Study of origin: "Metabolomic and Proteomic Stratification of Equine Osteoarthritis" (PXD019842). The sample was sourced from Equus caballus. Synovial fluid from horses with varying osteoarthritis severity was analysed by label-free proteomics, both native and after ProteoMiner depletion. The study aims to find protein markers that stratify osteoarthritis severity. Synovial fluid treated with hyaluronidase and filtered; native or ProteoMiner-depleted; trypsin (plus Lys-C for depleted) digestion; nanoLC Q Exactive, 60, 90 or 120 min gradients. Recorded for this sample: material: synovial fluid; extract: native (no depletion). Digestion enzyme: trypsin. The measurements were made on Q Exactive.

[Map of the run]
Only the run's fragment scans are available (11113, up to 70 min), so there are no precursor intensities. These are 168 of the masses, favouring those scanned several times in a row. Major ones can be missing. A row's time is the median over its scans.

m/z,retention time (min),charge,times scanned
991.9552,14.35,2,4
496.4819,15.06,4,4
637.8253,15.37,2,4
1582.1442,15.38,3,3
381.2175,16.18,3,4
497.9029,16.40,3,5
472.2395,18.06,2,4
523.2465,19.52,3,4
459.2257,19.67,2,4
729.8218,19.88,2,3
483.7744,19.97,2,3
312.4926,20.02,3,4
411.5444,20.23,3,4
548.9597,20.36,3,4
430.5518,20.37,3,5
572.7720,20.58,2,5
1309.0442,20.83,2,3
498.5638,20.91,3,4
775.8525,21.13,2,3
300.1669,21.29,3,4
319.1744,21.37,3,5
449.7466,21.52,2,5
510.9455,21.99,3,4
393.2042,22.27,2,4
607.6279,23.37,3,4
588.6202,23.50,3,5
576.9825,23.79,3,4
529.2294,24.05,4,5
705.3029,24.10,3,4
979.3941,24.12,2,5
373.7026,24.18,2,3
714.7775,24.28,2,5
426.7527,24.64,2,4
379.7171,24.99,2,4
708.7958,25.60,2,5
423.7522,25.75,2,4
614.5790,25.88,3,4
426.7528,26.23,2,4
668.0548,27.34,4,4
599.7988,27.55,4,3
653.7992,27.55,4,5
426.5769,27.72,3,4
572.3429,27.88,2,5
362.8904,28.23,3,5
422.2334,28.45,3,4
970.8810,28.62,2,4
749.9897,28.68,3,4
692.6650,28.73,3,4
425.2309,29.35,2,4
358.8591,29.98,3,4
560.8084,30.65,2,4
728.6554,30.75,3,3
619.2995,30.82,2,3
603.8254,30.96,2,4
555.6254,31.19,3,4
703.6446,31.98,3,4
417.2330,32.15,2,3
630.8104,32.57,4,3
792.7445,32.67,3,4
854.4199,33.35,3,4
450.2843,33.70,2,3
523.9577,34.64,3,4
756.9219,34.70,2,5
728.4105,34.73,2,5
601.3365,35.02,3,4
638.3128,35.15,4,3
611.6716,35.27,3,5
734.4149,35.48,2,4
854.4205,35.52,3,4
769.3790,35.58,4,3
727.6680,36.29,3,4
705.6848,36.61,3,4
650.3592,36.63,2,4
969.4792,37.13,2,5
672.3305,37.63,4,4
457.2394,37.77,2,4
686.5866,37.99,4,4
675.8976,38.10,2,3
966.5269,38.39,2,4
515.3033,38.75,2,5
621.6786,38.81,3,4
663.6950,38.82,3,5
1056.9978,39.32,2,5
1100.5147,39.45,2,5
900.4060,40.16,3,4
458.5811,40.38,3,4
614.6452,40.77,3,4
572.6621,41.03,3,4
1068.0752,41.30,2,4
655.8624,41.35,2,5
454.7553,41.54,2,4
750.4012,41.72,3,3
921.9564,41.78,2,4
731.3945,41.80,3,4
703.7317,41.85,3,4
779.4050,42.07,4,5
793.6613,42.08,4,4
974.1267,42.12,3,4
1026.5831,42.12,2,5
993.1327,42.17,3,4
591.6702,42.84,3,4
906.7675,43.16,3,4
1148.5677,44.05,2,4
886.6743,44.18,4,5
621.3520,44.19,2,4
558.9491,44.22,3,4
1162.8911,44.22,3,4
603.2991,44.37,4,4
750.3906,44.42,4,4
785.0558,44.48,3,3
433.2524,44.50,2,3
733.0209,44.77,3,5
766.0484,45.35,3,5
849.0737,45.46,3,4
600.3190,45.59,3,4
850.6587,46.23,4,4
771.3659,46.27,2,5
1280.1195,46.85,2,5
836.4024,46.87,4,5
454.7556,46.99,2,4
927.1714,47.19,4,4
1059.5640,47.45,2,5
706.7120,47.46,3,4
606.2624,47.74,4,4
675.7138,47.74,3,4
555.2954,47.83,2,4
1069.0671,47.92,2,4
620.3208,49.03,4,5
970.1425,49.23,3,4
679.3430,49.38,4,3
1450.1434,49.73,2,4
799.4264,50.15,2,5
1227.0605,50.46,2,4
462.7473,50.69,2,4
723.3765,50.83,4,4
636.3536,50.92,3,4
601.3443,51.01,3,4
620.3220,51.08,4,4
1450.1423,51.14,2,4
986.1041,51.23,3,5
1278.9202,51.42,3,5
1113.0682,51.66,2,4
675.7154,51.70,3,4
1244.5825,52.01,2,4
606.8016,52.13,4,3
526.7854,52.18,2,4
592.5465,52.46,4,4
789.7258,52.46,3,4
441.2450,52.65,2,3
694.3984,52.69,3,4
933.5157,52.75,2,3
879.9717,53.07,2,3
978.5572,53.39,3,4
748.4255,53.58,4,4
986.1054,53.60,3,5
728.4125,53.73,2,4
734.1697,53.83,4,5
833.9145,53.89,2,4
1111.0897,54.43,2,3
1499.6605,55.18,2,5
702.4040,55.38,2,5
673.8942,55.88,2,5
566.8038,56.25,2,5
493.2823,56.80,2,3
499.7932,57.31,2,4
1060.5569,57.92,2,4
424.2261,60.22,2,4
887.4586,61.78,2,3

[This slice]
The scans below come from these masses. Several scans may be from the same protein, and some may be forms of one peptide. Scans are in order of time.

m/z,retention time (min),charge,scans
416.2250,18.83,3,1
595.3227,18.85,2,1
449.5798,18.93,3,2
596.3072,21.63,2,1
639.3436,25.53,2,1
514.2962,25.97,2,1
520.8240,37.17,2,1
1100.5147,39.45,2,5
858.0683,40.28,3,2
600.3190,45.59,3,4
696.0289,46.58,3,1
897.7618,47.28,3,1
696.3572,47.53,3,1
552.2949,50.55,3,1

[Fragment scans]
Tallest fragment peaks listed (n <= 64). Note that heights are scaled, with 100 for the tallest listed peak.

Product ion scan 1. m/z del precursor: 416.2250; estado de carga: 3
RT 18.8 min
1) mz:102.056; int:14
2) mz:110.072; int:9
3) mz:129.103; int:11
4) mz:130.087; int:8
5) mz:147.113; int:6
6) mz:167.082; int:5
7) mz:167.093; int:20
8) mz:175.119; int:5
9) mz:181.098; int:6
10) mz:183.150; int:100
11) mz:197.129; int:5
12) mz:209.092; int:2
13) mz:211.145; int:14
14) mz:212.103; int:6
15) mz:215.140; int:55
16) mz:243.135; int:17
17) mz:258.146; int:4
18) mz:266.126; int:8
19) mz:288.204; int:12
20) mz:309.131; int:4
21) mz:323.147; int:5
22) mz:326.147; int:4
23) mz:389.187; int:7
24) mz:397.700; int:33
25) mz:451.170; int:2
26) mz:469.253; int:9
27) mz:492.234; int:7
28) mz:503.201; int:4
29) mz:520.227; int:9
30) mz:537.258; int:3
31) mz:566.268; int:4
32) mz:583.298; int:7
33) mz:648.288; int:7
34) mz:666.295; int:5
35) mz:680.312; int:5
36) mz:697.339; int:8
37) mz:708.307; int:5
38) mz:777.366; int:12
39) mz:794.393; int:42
Peptide matches:
1) IEPIPNNH[+57.0215]QK	leaning
From: Immunoglobulin heavy constant mu (IGHM, A0A3Q2I9S7), if the peptide is right
Ion assignments:
102.056: imm(E)
110.072: imm(H)
129.103: y1-H2O
130.087: y1-NH3
147.113: y1
183.150: internal PI-CO
211.145: internal PI
212.103: internal PN
215.140: a2
243.135: b2
258.146: y2-NH3
309.131: internal NH[+57.0215]
323.147: internal H[+57.0215]Q
326.147: internal PNN
389.187: y6-NH3(2+)
397.700: y6(2+)
469.253: y3
520.227: internal PNNH[+57.0215]
566.268: y4-NH3
583.298: y4
648.288: internal PNNH[+57.0215]Q
680.312: y5-NH3
697.339: y5
777.366: y6-NH3
794.393: y6

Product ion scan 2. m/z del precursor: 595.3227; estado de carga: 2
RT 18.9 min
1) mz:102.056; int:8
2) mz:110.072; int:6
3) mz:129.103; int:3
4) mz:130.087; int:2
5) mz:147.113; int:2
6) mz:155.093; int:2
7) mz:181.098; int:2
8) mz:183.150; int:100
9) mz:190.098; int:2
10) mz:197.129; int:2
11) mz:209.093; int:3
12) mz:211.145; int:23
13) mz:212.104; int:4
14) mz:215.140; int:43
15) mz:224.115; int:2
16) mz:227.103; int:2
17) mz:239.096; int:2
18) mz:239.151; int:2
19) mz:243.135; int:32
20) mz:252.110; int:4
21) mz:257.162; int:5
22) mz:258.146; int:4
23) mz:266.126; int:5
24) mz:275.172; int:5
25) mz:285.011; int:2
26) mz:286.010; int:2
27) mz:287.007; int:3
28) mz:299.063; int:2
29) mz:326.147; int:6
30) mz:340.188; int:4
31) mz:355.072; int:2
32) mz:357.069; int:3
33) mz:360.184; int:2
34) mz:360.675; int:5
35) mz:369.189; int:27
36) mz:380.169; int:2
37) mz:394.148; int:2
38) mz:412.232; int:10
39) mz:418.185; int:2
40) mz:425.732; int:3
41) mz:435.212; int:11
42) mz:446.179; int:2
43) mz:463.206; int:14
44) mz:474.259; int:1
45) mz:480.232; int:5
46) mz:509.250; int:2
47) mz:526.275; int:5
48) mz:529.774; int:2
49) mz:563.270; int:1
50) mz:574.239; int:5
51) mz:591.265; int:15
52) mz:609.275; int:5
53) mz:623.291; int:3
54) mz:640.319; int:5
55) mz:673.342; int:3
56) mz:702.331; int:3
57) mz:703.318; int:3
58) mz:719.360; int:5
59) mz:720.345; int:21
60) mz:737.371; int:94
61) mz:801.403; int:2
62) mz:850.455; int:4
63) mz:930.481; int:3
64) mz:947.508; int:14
Peptide matches:
1) IEPIPNNHQK	confident
From: Immunoglobulin heavy constant mu (IGHM, A0A3Q2I9S7)
Ion assignments:
102.056: imm(E)
110.072: imm(H)
129.103: y1-H2O
130.087: y1-NH3
147.113: y1
183.150: internal PI-CO
209.093: internal EP-H2O
211.145: internal PI
212.104: internal PN
215.140: a2
224.115: internal NH-CO
227.103: internal EP
243.135: b2
252.110: internal NH
257.162: y2-H2O
258.146: y2-NH3
266.126: internal HQ
275.172: y2
326.147: internal PNN
340.188: b3
360.675: y6-NH3(2+)
369.189: y6(2+)
380.169: internal NHQ
412.232: y3
425.732: y7(2+)
463.206: internal PNNH
474.259: y8(2+)
509.250: y4-NH3
526.275: y4
529.774: y9-H2O(2+)
591.265: internal PNNHQ
623.291: y5-NH3
640.319: y5
673.342: internal PIPNNH
720.345: y6-NH3
737.371: y6
850.455: y7
930.481: y8-NH3
947.508: y8

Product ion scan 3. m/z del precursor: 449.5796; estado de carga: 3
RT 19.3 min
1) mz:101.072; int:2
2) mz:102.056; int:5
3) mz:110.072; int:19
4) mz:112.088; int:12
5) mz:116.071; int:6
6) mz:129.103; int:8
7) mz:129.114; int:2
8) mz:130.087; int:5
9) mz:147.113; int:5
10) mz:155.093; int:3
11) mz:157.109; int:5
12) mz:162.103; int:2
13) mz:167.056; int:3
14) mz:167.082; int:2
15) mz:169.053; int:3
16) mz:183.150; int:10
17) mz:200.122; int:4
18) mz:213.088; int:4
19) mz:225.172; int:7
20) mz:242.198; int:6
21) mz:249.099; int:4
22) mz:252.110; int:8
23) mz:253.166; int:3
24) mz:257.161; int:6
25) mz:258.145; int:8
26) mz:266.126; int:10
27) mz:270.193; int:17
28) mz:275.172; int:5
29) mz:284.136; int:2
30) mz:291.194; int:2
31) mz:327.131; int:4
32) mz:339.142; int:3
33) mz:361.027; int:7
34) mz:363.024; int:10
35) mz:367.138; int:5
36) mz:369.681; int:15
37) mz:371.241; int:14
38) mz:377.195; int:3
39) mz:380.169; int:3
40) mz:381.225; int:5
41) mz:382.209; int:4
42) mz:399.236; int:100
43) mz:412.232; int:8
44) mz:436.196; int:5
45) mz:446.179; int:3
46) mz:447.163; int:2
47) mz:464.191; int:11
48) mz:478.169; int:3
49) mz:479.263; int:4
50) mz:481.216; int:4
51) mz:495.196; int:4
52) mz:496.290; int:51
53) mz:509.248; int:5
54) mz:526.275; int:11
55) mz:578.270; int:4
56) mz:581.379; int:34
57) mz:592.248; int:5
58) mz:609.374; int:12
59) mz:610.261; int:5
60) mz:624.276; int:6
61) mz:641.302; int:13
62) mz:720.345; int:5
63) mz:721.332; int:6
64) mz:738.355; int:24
Peptide matches:
1) RIEPIPDNHQK	confident
From: Immunoglobulin heavy constant mu (IGHM, A0A3Q2I9S7) (or a close relative)
Ion assignments:
101.072: imm(Q)
102.056: imm(E)
110.072: imm(H)
112.088: imm(R-NH3)
129.103: y1-H2O
129.114: a1
130.087: y1-NH3
147.113: y1
200.122: b3(2+)
213.088: internal PD
242.198: a2
252.110: internal NH
253.166: b2-NH3
257.161: y2-H2O
258.145: y2-NH3
266.126: internal HQ
270.193: b2
275.172: y2
327.131: internal PDN
367.138: internal DNH
369.681: y6(2+)
371.241: a3
380.169: internal NHQ
381.225: b3-H2O
382.209: b3-NH3
399.236: b3
412.232: y3
464.191: internal PDNH
479.263: b4-NH3
495.196: internal DNHQ
496.290: b4
509.248: y4-NH3
526.275: y4
581.379: a5
592.248: internal PDNHQ
609.374: b5
624.276: y5-NH3
641.302: y5
720.345: y6-H2O
721.332: y6-NH3
738.355: y6

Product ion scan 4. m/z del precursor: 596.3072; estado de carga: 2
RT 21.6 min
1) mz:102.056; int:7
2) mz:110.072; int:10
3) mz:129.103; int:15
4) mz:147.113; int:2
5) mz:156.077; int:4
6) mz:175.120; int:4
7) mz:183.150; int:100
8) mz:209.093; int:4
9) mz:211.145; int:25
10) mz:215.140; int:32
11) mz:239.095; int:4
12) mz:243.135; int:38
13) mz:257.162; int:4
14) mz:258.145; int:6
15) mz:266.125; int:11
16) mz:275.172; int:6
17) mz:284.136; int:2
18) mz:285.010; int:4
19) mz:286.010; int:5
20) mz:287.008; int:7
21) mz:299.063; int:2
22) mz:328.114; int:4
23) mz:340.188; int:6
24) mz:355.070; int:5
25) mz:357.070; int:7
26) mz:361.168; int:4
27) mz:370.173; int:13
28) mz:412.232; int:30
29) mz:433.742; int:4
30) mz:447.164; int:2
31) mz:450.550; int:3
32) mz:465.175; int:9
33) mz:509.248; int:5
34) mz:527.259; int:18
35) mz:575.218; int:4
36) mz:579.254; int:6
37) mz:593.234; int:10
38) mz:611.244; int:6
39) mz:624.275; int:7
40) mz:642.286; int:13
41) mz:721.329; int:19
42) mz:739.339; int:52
Against scan 3, this peptide measures about 155.12 Da lighter. Shared peaks include scan 3's y1, y2 and y3.
Peptide matches:
1) IEPIPDN[+0.9840]HQK	confident
From: Immunoglobulin heavy constant mu (IGHM, A0A3Q2I9S7) (or a close relative)
Ion assignments:
102.056: imm(E)
110.072: imm(H)
129.103: y1-H2O
147.113: y1
183.150: internal PI-CO
211.145: internal PI
215.140: a2
243.135: b2
257.162: y2-H2O
258.145: y2-NH3
266.125: internal HQ
275.172: y2
328.114: internal PDN[+0.9840]
340.188: b3
361.168: y6-H2O(2+)
370.173: y6(2+)
412.232: y3
465.175: internal PDN[+0.9840]H
509.248: y4-H2O
527.259: y4
593.234: internal PDN[+0.9840]HQ
624.275: y5-H2O
642.286: y5
721.329: y6-H2O
739.339: y6

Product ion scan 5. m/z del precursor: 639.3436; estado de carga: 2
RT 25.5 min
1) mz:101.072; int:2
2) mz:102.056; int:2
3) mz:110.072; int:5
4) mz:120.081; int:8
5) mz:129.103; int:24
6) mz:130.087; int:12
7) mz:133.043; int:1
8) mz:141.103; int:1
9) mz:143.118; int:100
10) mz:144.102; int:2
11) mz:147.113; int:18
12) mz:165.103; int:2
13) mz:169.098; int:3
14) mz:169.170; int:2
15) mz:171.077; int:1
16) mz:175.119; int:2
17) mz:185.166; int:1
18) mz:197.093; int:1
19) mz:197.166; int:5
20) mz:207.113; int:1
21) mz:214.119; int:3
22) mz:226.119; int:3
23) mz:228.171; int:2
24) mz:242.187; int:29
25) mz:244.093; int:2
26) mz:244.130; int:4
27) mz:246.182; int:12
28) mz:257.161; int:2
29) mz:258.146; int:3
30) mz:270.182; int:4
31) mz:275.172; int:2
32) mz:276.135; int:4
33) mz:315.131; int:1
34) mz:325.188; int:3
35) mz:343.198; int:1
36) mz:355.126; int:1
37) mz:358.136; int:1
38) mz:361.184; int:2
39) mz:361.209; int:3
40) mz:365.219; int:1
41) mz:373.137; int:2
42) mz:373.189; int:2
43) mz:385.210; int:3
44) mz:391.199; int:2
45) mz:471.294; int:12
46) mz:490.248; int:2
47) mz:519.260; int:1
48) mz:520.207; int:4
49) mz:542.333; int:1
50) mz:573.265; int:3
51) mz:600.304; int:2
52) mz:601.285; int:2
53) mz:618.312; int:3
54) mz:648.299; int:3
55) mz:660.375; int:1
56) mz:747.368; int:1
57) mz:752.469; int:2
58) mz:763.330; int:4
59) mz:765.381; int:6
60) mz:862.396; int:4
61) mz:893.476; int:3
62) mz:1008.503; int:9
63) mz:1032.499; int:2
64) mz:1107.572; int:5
Peptide matches:
1) [+57.0215]-LVDKFQEDVK	fairly confident
From: Serpin family A member 1 (SERPINA1, A0A5F5PRE7)
Ion assignments:
101.072: imm(Q)
102.056: imm(E)
120.081: imm(F)
129.103: y1-H2O
130.087: y1-NH3
143.118: a1
147.113: y1
228.171: y2-H2O
242.187: a2
244.130: internal DK
246.182: y2
270.182: b2
276.135: internal FQ
343.198: y3-H2O
355.126: internal QED-H2O
361.209: y3
373.137: internal QED
385.210: b3
391.199: internal DKF
490.248: y4
519.260: internal DKFQ
520.207: internal FQED
600.304: y5-H2O
601.285: y5-NH3
618.312: y5
660.375: b5
747.368: y6-H2O
765.381: y6
893.476: y7
1008.503: y8
1032.499: b8
1107.572: y9

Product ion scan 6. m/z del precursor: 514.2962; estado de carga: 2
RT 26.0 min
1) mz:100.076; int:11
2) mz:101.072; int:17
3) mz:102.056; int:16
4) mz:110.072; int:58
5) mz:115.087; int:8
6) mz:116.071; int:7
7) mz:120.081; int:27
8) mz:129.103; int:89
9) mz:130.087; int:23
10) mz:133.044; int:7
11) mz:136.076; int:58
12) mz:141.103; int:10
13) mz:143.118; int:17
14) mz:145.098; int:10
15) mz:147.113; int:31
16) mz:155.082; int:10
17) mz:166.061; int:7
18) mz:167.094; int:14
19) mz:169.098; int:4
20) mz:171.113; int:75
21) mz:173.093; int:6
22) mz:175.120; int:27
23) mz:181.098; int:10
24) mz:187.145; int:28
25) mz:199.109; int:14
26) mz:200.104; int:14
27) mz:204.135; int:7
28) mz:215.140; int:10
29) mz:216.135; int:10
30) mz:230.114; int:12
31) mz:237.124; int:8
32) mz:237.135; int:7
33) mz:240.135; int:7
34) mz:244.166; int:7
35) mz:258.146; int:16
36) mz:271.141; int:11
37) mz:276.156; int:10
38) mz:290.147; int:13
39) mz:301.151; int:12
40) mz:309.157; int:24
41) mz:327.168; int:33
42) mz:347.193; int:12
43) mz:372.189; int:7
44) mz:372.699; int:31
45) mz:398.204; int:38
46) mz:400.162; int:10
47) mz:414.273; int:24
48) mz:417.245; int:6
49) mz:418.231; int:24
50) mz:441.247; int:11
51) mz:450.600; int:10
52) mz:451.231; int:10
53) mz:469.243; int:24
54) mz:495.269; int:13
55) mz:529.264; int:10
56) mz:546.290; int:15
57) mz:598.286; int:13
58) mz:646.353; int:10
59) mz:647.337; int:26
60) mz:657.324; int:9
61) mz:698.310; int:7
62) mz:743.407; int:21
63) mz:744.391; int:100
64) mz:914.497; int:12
Peptide matches:
1) IGIPTQAAQ[+0.9840]K	confident
From: Carboxylic ester hydrolase (LOC100050685, A0A9L0SFT5)
Ion assignments:
101.072: imm(Q)
129.103: y1-H2O
130.087: y1-NH3
143.118: a2
147.113: y1
171.113: b2
258.146: y2-H2O
271.141: internal QAA
276.156: y2
301.151: internal TQA
309.157: internal PTQ-H2O
327.168: internal PTQ
347.193: y3
372.189: internal TQAA
372.699: y7(2+)
398.204: internal PTQA
418.231: y4
469.243: internal PTQAA
529.264: y5-NH3
546.290: y5
598.286: internal PTQAAQ[+0.9840]
647.337: y6
744.391: y7
914.497: y9

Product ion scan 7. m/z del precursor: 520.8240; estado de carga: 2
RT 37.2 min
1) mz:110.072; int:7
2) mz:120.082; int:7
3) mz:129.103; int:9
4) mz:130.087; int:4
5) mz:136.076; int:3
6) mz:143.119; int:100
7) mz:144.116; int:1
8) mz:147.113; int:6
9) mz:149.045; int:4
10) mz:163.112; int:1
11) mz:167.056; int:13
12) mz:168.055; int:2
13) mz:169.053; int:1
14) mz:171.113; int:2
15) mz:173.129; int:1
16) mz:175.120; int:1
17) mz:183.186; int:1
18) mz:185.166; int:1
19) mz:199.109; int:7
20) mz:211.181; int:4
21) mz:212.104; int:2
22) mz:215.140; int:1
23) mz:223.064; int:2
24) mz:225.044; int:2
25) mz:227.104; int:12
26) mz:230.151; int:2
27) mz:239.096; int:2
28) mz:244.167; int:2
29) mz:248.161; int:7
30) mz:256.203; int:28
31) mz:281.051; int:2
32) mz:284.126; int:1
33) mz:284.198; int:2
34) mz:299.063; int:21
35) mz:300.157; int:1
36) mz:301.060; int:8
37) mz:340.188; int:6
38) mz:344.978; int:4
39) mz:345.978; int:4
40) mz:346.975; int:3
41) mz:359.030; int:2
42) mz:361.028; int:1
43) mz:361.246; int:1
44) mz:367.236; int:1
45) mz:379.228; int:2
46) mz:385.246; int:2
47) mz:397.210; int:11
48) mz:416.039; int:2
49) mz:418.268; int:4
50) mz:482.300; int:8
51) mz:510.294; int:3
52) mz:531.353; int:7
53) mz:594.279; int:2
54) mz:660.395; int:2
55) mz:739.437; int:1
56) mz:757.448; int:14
Peptide matches:
1) [+57.0215]-ILPELGITK	fairly confident
From: Serpin family A member 1 (SERPINA1, A0A5F5PRE7)
Ion assignments:
129.103: y1-H2O
130.087: y1-NH3
143.119: a1
147.113: y1
171.113: b1
199.109: internal PE-CO
215.140: internal IT
227.104: internal PE
230.151: y2-H2O
248.161: y2
256.203: a2
284.198: b2
300.157: internal ELG
340.188: internal LPE
361.246: y3
379.228: y7(2+)
385.246: internal LGIT
397.210: internal PELG
418.268: y4
482.300: a4
510.294: b4
531.353: y5
660.395: y6
739.437: y7-H2O
757.448: y7

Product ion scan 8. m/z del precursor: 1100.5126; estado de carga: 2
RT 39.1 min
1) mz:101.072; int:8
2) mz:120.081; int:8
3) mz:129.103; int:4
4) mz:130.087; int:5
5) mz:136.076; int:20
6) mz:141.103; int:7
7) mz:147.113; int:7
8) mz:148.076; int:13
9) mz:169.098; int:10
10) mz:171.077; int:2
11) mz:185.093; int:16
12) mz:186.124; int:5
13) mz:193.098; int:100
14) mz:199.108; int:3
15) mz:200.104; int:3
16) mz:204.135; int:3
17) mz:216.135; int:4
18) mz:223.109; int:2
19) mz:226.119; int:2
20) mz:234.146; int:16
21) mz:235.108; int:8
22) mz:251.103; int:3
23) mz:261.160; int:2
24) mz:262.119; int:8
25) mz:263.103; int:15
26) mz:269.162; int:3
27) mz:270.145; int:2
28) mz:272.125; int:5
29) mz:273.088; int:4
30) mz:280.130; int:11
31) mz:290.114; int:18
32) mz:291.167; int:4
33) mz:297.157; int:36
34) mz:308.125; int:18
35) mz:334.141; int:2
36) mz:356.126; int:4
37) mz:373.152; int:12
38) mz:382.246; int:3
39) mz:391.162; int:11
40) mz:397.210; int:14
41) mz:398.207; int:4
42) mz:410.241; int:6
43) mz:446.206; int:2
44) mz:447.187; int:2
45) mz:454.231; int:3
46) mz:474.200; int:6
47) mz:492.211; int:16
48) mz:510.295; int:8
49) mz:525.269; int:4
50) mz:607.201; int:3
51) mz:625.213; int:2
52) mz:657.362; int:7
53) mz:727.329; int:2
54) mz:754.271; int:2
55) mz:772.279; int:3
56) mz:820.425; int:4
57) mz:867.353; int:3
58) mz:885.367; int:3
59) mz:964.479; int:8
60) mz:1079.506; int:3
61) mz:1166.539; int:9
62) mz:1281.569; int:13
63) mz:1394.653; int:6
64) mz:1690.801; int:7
Peptide matches:
1) [+57.0215]-YSTTPAQLDSDGSYFLYSK	leaning
From: Immunoglobulin heavy constant mu (IGHM, A0A5F5PLA4), if the peptide is right
Ion assignments:
101.072: imm(Q)
120.081: imm(F)
129.103: y1-H2O
130.087: y1-NH3
136.076: imm(Y)
141.103: internal PA-CO
147.113: y1
169.098: internal PA
193.098: a1
199.108: internal TP
200.104: internal AQ
216.135: y2-H2O
223.109: internal SY-CO
234.146: y2
251.103: internal SY
261.160: internal FL
270.145: internal TPA
280.130: a2
290.114: b2-H2O
297.157: internal PAQ
308.125: b2
391.162: b3-H2O
397.210: y3
398.207: internal TPAQ
410.241: internal PAQL
492.211: b4-H2O
510.295: y4
525.269: internal PAQLD
657.362: y5
820.425: y6
964.479: y8
1079.506: y9
1166.539: y10
1281.569: y11
1394.653: y12
1690.801: y15

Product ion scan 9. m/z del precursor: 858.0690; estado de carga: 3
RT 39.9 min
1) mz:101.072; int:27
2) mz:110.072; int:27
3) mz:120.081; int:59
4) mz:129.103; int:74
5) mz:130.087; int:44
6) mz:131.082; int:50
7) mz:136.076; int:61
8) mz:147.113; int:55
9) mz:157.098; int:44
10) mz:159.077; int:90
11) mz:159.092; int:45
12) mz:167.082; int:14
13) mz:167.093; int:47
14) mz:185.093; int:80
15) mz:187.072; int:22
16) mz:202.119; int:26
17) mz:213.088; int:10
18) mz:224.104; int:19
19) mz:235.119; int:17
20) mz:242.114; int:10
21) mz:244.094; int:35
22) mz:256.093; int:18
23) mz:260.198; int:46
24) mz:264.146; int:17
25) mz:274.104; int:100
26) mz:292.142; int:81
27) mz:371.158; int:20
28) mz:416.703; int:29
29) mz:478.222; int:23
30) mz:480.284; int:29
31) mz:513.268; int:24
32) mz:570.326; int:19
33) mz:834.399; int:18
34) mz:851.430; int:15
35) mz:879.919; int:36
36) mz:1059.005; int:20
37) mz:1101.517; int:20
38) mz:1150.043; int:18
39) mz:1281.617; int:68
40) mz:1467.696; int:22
Peptide matches:
1) TGDPSGEGLPH[+57.0215]WPAFDQNEGYLK	tentative
From: Carboxylic ester hydrolase (LOC100050685, A0A9L0SFT5), if the peptide is right
Ion assignments:
101.072: imm(Q)
110.072: imm(H)
120.081: imm(F)
129.103: y1-H2O
130.087: y1-NH3
131.082: a2
136.076: imm(Y)
147.113: y1
157.098: internal PS-CO
159.077: b2
159.092: imm(W)
167.082: internal PS-H2O
185.093: internal PS
187.072: internal GE
213.088: internal DP
224.104: internal PSG-H2O
242.114: internal PSG
244.094: internal DQ
256.093: b3-H2O
260.198: y2
264.146: internal PH[+57.0215]-CO
274.104: b3
292.142: internal PH[+57.0215]
371.158: b4
478.222: internal PH[+57.0215]W
480.284: y4
834.399: y7-NH3
851.430: y7
879.919: y14(2+)
1101.517: y19(2+)
1150.043: y20(2+)
1281.617: y11
1467.696: y12

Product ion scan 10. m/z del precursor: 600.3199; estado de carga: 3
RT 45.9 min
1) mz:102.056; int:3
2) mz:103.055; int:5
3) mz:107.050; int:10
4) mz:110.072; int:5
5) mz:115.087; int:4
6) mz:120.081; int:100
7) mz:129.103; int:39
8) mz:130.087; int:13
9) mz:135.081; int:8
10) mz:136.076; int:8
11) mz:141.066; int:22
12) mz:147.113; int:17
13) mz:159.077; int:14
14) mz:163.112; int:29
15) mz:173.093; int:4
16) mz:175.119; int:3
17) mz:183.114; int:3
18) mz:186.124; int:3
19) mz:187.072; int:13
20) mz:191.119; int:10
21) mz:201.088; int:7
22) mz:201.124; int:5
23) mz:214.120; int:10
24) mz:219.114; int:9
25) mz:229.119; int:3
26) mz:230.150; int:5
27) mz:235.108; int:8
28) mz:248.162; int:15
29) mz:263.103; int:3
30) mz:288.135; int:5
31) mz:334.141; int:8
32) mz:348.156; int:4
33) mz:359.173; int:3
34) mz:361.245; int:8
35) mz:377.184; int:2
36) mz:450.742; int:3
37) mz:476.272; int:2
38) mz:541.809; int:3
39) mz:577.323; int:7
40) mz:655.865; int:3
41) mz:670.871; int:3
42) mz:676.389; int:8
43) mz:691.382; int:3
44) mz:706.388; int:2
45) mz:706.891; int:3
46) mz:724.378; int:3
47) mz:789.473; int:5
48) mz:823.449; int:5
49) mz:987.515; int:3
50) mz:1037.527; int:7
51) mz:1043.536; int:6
Peptide matches: unassigned

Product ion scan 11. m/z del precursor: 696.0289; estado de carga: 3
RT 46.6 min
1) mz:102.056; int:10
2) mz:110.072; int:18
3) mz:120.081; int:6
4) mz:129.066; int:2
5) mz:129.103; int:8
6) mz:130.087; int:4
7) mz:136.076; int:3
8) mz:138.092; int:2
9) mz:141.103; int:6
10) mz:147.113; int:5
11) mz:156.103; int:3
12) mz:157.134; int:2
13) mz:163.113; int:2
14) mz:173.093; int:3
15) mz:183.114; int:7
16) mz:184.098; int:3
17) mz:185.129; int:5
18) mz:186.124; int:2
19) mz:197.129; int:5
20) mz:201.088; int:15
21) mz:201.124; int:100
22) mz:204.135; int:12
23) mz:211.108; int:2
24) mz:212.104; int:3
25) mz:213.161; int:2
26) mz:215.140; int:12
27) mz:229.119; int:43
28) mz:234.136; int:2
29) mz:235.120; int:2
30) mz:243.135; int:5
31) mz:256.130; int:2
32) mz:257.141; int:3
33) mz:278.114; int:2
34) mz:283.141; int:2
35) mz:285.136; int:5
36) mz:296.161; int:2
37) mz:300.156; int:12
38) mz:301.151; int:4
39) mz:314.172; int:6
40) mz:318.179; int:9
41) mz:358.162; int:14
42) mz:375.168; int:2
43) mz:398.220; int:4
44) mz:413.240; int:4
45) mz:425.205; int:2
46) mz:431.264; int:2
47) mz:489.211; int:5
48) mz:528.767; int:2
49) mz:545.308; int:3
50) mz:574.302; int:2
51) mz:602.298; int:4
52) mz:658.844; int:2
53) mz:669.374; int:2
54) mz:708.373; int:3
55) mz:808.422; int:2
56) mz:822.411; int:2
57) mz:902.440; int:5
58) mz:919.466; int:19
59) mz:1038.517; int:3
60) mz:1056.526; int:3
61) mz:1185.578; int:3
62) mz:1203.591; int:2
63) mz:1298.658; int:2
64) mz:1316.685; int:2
Peptide matches:
1) DLEIAEVLFHPNYNINGK	confident
From: Complement factor B (CFB, A0A3Q2IDD2)
Ion assignments:
102.056: imm(E)
110.072: imm(H)
120.081: imm(F)
129.103: y1-H2O
130.087: y1-NH3
136.076: imm(Y)
147.113: y1
157.134: internal IA-CO
173.093: internal AE-CO
185.129: internal IA
186.124: y2-H2O
201.088: internal AE
201.124: a2
204.135: y2
211.108: b2-H2O
212.104: internal PN
213.161: internal VL
215.140: internal LE-CO
229.119: b2
235.120: internal HP
243.135: internal LE
257.141: internal FH-CO
278.114: internal NY
285.136: internal FH
296.161: internal EIA-H2O
300.156: internal AEV
301.151: y3-NH3
314.172: internal EIA
318.179: y3
358.162: b3
375.168: internal PNY
398.220: internal LFH
413.240: internal IAEV
431.264: y4
489.211: internal PNYN
528.767: y9(2+)
545.308: y5
602.298: y10(2+)
658.844: y11(2+)
708.373: y6
808.422: y14(2+)
822.411: y7
902.440: y8-NH3
919.466: y8
1056.526: y9
1203.591: y10
1316.685: y11

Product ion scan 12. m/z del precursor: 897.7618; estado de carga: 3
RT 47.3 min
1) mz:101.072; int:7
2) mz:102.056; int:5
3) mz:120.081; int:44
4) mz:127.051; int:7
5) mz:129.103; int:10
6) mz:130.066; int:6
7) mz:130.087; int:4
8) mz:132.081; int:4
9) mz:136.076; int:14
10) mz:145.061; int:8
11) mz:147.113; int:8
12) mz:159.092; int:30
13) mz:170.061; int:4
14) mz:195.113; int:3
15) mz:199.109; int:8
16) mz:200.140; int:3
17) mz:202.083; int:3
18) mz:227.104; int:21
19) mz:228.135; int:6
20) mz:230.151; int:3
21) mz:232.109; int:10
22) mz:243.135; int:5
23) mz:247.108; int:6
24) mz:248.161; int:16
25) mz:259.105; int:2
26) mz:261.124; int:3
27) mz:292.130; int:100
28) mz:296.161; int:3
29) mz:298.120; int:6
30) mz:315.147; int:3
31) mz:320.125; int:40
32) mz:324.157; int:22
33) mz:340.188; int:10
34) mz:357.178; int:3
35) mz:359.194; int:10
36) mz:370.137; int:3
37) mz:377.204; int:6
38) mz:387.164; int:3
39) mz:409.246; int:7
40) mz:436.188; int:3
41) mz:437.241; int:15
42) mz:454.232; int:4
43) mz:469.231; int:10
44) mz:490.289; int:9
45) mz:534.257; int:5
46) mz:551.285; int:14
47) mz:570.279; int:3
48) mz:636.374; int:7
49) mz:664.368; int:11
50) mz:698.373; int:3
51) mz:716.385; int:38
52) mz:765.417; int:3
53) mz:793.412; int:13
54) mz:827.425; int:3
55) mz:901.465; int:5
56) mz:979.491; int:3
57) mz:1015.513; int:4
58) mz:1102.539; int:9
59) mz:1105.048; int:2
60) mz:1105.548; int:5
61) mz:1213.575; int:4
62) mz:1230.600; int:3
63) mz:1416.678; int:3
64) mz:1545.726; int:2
Peptide matches:
1) [+57.0215]-DFYPPEINIEWQSNGQPELETK	tentative
2) D[+57.0215]FYPPEINIEWQSNGQPELETK	doubtful
The doubt is over which residue is modified.
From: Immunoglobulin heavy constant mu (IGHM, A0A3Q2I9S7), if the peptide is right
Ion assignments (first sequence):
101.072: imm(Q)
102.056: imm(E)
120.081: imm(F)
129.103: y1-H2O
130.087: y1-NH3
136.076: imm(Y)
145.061: a1
147.113: y1
159.092: imm(W)
195.113: internal PP
199.109: internal PE-CO
200.140: internal IN-CO
202.083: internal SN
227.104: internal PE
228.135: internal IN
230.151: y2-H2O
243.135: internal EI
248.161: y2
259.105: internal SNG
261.124: internal YP
292.130: a2
315.147: internal WQ
320.125: b2
324.157: internal PPE
340.188: internal PEI
357.178: internal EIN
359.194: y3-H2O
377.204: y3
387.164: internal QSNG
437.241: internal PPEI
454.232: internal PEIN
469.231: internal PELE
490.289: y4
551.285: internal PPEIN
570.279: internal PELET
664.368: internal PPEINI
698.373: y6-H2O
716.385: y6
827.425: y7-NH3
901.465: y8
1015.513: y9
1102.539: y10
1105.048: y19(2+)
1105.548: y19(2+)+i
1213.575: y11-NH3
1230.600: y11
1416.678: y12
1545.726: y13

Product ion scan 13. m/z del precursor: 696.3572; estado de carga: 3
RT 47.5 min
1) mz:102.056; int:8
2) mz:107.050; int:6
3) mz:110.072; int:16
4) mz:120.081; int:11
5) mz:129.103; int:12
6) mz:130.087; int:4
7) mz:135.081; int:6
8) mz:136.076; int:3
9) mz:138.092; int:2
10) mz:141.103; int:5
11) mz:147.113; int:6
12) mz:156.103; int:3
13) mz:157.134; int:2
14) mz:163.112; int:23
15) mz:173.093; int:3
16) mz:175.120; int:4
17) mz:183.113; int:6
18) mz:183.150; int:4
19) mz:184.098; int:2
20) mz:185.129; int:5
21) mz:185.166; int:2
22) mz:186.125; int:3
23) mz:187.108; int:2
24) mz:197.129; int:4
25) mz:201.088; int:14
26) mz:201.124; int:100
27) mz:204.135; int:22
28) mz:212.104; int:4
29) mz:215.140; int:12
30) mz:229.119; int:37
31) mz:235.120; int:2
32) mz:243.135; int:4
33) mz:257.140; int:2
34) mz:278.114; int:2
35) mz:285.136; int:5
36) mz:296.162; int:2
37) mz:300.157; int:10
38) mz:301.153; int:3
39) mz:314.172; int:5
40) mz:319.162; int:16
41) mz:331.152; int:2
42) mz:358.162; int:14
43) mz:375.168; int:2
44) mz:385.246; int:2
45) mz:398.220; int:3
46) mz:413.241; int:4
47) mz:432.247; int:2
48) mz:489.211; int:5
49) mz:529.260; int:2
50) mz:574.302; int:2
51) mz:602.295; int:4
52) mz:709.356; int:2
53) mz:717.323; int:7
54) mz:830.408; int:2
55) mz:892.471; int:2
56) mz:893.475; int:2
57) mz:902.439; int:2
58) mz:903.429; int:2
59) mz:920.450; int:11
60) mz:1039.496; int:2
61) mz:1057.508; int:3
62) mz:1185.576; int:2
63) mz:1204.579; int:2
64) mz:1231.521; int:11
Against scan 11, this peptide measures about 0.98 Da heavier. Shared peaks include scan 11's b2, b3, y1 and y2. Shifted by that mass: scan 11's y3 to 319.162, y4 to 432.247, y6 to 709.356, y8 to 920.450, y9 to 1057.508.
Peptide matches:
1) DLEIAEVLFHPNYNIN[+0.9840]GK	confident
From: Complement factor B (CFB, A0A3Q2IDD2)
Ion assignments:
102.056: imm(E)
110.072: imm(H)
120.081: imm(F)
129.103: y1-H2O
130.087: y1-NH3
136.076: imm(Y)
147.113: y1
157.134: internal IA-CO
173.093: internal AE-CO
185.129: internal IA
186.125: y2-H2O
187.108: y2-NH3
201.088: internal AE
201.124: a2
204.135: y2
212.104: internal PN
215.140: internal LE-CO
229.119: b2
235.120: internal HP
243.135: internal LE
257.140: internal FH-CO
278.114: internal NY
285.136: internal FH
296.162: internal EIA-H2O
300.157: internal AEV
301.153: y3-H2O
314.172: internal EIA
319.162: y3
358.162: b3
375.168: internal PNY
398.220: internal LFH
413.241: internal IAEV
432.247: y4
489.211: internal PNYN
529.260: y9(2+)
602.295: internal PNYNI
709.356: y6
717.323: internal PNYNIN[+0.9840]
903.429: y8-NH3
920.450: y8
1057.508: y9
1204.579: y10

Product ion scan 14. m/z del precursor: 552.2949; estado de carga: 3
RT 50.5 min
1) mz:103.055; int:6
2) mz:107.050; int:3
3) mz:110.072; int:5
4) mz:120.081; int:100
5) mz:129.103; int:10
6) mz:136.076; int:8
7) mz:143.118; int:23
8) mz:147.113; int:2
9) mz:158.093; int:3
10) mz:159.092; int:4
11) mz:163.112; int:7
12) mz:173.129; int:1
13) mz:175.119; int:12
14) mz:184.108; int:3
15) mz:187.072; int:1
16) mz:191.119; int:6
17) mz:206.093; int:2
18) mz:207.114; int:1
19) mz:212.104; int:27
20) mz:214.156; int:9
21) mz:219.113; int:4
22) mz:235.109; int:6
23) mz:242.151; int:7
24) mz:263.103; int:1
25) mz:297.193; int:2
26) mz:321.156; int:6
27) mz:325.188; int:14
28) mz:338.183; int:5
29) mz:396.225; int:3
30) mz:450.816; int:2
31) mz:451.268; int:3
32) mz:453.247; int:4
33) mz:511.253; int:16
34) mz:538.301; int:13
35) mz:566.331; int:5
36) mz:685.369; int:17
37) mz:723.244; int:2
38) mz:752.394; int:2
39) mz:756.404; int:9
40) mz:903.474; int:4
Peptide matches:
1) [+57.0215]-IAPNLADFAFSLYR	leaning
From: Serpin family A member 1 (SERPINA1, A0A5F5PRE7), if the peptide is right
Ion assignments:
120.081: imm(F)
136.076: imm(Y)
143.118: a1
158.093: y1-NH3
175.119: y1
184.108: internal PN-CO
187.072: internal AD
191.119: internal FA-CO
207.114: internal FS-CO
212.104: internal PN
214.156: a2
219.113: internal FA
235.109: internal FS
242.151: b2
263.103: internal DF
321.156: y2-NH3
325.188: internal PNL
338.183: y2
396.225: internal APNL
451.268: y3
453.247: b4
511.253: internal FSLY
538.301: y4
566.331: b5
685.369: y5
752.394: b7
756.404: y6
903.474: y7

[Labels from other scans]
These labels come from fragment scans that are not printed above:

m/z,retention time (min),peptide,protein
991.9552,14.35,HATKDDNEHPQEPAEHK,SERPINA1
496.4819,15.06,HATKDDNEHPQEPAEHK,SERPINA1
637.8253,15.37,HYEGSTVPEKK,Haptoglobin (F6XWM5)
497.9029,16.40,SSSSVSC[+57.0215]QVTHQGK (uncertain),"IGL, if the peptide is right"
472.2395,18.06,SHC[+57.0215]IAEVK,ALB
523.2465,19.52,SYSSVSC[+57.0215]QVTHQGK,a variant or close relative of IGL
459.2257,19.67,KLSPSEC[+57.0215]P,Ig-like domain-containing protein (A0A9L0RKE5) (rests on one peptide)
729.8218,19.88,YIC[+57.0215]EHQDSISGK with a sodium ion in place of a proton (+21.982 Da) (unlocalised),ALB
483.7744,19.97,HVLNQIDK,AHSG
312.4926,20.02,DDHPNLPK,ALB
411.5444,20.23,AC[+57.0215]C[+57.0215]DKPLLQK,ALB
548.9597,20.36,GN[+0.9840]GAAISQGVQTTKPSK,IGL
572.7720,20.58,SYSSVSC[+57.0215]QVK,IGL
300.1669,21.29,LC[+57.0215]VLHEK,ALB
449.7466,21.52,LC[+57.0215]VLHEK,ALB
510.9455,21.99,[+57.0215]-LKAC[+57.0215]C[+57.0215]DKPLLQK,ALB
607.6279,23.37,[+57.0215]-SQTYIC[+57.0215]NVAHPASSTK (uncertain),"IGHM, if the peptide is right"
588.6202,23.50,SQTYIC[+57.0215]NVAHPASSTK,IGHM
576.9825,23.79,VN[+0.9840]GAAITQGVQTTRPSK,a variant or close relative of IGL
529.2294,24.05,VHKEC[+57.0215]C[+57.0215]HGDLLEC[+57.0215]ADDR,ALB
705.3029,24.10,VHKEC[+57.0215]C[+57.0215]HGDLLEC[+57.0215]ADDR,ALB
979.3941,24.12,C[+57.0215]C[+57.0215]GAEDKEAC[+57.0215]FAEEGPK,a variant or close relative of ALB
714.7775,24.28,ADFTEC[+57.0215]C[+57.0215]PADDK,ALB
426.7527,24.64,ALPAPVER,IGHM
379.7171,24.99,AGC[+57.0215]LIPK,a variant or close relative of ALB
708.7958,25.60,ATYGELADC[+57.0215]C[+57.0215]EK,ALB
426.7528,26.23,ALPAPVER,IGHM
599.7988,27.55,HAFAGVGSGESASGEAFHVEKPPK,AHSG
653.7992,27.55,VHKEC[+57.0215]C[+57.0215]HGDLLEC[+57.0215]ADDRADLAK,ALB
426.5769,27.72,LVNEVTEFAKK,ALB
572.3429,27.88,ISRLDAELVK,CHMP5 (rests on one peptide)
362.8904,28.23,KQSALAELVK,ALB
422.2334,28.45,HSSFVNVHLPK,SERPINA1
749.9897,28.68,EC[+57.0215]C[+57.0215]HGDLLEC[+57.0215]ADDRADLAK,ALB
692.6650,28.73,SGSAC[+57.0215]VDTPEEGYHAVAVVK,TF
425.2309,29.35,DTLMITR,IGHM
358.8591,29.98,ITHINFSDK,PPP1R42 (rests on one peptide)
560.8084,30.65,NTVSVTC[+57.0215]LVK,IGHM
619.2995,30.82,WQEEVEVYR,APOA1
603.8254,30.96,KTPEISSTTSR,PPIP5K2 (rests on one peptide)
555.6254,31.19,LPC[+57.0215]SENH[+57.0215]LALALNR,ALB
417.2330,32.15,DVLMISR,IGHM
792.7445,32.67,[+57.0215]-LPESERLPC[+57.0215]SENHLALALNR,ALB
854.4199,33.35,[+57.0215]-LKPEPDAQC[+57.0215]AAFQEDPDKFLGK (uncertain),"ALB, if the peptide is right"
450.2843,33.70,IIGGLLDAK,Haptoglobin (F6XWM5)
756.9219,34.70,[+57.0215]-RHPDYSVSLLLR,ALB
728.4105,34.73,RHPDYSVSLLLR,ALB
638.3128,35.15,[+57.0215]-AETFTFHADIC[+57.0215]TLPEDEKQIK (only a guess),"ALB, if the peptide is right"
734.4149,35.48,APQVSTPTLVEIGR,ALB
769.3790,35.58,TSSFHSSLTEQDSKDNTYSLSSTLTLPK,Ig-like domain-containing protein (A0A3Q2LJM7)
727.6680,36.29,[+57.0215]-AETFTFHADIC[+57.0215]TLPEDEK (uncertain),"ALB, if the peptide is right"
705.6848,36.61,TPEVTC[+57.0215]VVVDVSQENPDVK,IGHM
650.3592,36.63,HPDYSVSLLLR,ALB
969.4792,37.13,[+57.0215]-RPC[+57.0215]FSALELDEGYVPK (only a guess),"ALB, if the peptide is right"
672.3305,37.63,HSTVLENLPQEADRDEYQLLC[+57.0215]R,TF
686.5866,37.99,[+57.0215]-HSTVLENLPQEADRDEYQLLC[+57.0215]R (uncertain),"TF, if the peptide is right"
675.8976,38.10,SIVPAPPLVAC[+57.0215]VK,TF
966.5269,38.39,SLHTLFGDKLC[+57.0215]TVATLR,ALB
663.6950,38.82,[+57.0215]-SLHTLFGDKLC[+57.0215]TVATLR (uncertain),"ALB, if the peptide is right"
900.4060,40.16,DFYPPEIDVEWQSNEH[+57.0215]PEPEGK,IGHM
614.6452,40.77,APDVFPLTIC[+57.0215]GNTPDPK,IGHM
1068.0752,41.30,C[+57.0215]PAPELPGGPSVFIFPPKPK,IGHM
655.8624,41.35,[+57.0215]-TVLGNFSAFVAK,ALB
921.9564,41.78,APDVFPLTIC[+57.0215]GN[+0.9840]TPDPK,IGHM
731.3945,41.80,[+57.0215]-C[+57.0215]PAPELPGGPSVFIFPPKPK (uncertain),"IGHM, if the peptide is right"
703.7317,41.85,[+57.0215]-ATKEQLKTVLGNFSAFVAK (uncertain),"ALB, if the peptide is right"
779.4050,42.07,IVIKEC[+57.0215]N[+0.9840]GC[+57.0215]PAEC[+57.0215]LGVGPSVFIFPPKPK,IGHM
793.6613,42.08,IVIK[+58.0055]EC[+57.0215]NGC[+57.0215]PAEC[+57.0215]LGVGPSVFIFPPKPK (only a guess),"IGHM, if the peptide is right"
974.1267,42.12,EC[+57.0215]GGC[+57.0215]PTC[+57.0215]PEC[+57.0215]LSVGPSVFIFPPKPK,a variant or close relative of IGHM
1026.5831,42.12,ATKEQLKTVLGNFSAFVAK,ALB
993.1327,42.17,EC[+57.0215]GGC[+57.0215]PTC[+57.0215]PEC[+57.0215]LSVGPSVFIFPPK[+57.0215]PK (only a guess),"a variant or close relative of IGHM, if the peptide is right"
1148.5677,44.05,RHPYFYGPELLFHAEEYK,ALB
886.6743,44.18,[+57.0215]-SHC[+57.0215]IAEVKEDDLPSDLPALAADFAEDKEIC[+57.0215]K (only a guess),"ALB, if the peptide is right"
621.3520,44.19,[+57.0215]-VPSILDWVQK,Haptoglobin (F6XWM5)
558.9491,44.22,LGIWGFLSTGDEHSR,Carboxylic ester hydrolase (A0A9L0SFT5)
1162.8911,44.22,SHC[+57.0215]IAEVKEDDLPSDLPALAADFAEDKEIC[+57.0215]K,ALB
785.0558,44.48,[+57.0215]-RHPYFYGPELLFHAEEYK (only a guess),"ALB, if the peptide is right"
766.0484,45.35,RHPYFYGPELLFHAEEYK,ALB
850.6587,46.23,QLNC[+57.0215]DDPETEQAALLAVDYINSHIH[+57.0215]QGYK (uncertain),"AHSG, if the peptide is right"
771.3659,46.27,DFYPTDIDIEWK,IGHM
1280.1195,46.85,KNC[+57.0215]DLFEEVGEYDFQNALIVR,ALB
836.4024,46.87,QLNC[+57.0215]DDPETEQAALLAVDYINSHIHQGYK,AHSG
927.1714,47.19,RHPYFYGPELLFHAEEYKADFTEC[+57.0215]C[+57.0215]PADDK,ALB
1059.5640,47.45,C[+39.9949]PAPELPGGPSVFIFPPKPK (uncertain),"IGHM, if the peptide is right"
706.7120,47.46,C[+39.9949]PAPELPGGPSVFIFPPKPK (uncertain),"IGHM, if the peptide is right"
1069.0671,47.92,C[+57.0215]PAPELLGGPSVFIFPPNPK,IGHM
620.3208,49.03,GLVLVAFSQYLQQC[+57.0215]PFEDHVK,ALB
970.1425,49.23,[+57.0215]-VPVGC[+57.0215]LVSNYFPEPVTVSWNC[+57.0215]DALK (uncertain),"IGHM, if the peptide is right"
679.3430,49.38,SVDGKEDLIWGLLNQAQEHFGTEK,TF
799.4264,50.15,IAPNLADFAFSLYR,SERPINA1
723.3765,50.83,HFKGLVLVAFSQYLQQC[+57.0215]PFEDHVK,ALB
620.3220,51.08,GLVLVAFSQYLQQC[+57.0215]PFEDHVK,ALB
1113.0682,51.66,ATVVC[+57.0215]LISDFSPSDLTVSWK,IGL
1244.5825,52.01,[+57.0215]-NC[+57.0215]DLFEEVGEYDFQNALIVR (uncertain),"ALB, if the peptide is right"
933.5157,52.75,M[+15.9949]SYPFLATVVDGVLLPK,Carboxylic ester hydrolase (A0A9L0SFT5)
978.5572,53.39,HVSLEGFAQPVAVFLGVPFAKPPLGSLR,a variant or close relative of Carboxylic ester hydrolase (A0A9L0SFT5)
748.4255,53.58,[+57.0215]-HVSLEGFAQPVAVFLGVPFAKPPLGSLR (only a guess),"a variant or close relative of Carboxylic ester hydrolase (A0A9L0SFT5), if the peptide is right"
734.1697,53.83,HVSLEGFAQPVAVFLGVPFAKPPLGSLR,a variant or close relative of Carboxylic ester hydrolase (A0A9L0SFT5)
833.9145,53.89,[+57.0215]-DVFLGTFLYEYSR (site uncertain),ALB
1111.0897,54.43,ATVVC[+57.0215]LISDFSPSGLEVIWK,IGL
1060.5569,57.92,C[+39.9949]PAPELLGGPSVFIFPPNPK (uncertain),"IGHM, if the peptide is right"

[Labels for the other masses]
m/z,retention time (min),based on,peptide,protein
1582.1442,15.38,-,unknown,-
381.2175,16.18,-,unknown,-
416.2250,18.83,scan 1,IEPIPNNH[+57.0215]QK (uncertain),"IGHM, if the peptide is right"
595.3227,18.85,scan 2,IEPIPNNHQK,IGHM
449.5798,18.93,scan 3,RIEPIPDNHQK,IGHM (or a close relative)
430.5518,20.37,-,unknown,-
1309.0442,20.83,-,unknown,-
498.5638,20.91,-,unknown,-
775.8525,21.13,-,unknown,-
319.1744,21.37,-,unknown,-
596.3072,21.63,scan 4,IEPIPDN[+0.9840]HQK,IGHM (or a close relative)
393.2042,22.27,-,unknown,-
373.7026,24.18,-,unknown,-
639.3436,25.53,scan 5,[+57.0215]-LVDKFQEDVK,SERPINA1
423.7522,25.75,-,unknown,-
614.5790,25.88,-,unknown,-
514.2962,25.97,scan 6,IGIPTQAAQ[+0.9840]K,Carboxylic ester hydrolase (A0A9L0SFT5)
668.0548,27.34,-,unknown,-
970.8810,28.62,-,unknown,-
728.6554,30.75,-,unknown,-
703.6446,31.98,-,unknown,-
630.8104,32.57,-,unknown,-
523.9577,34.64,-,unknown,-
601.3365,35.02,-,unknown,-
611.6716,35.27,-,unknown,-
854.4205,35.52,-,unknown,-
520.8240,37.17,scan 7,[+57.0215]-ILPELGITK,SERPINA1
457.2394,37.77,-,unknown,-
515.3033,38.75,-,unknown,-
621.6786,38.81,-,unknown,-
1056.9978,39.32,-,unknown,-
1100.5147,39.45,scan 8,[+57.0215]-YSTTPAQLDSDGSYFLYSK (uncertain),"IGHM, if the peptide is right"
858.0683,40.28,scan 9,TGDPSGEGLPH[+57.0215]WPAFDQNEGYLK (only a guess),"Carboxylic ester hydrolase (A0A9L0SFT5), if the peptide is right"
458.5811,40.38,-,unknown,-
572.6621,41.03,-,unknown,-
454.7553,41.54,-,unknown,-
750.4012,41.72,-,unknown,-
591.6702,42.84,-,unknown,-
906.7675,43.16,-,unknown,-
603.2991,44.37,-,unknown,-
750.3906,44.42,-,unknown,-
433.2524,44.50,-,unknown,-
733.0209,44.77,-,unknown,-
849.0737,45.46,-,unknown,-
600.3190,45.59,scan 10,unknown,-
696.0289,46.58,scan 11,DLEIAEVLFHPNYNINGK,CFB
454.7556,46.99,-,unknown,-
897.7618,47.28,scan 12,[+57.0215]-DFYPPEINIEWQSNGQPELETK (uncertain),"IGHM, if the peptide is right"
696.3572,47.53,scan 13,DLEIAEVLFHPNYNIN[+0.9840]GK,CFB
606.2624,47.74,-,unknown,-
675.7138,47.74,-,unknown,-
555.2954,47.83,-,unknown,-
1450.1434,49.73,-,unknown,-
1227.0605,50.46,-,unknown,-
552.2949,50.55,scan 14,[+57.0215]-IAPNLADFAFSLYR (uncertain),"SERPINA1, if the peptide is right"
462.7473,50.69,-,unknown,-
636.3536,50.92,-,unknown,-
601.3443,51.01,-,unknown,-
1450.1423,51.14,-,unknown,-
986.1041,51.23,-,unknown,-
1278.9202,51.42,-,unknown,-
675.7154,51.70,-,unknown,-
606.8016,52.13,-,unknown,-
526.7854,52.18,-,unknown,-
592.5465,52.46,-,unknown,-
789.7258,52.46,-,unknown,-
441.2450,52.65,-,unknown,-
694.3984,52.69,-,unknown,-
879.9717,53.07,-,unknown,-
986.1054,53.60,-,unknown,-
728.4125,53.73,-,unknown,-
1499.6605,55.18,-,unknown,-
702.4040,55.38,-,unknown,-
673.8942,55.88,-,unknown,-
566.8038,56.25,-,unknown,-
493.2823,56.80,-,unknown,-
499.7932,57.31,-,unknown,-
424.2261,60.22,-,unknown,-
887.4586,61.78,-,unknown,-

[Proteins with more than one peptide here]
- Scans 2, 3 and 4: 3 peptides of Immunoglobulin heavy constant mu (IGHM, A0A3Q2I9S7). These scans cover residues 125-135 of its 453 residues. 2 of the peptides could also come from a close relative. Scans 1 and 12 may belong here too.
- Scans 5 and 7: 2 peptides of Serpin family A member 1 (SERPINA1, A0A5F5PRE7). These scans cover residues 153-162 and 329-337 of its 462 residues. Scan 14 may belong here too.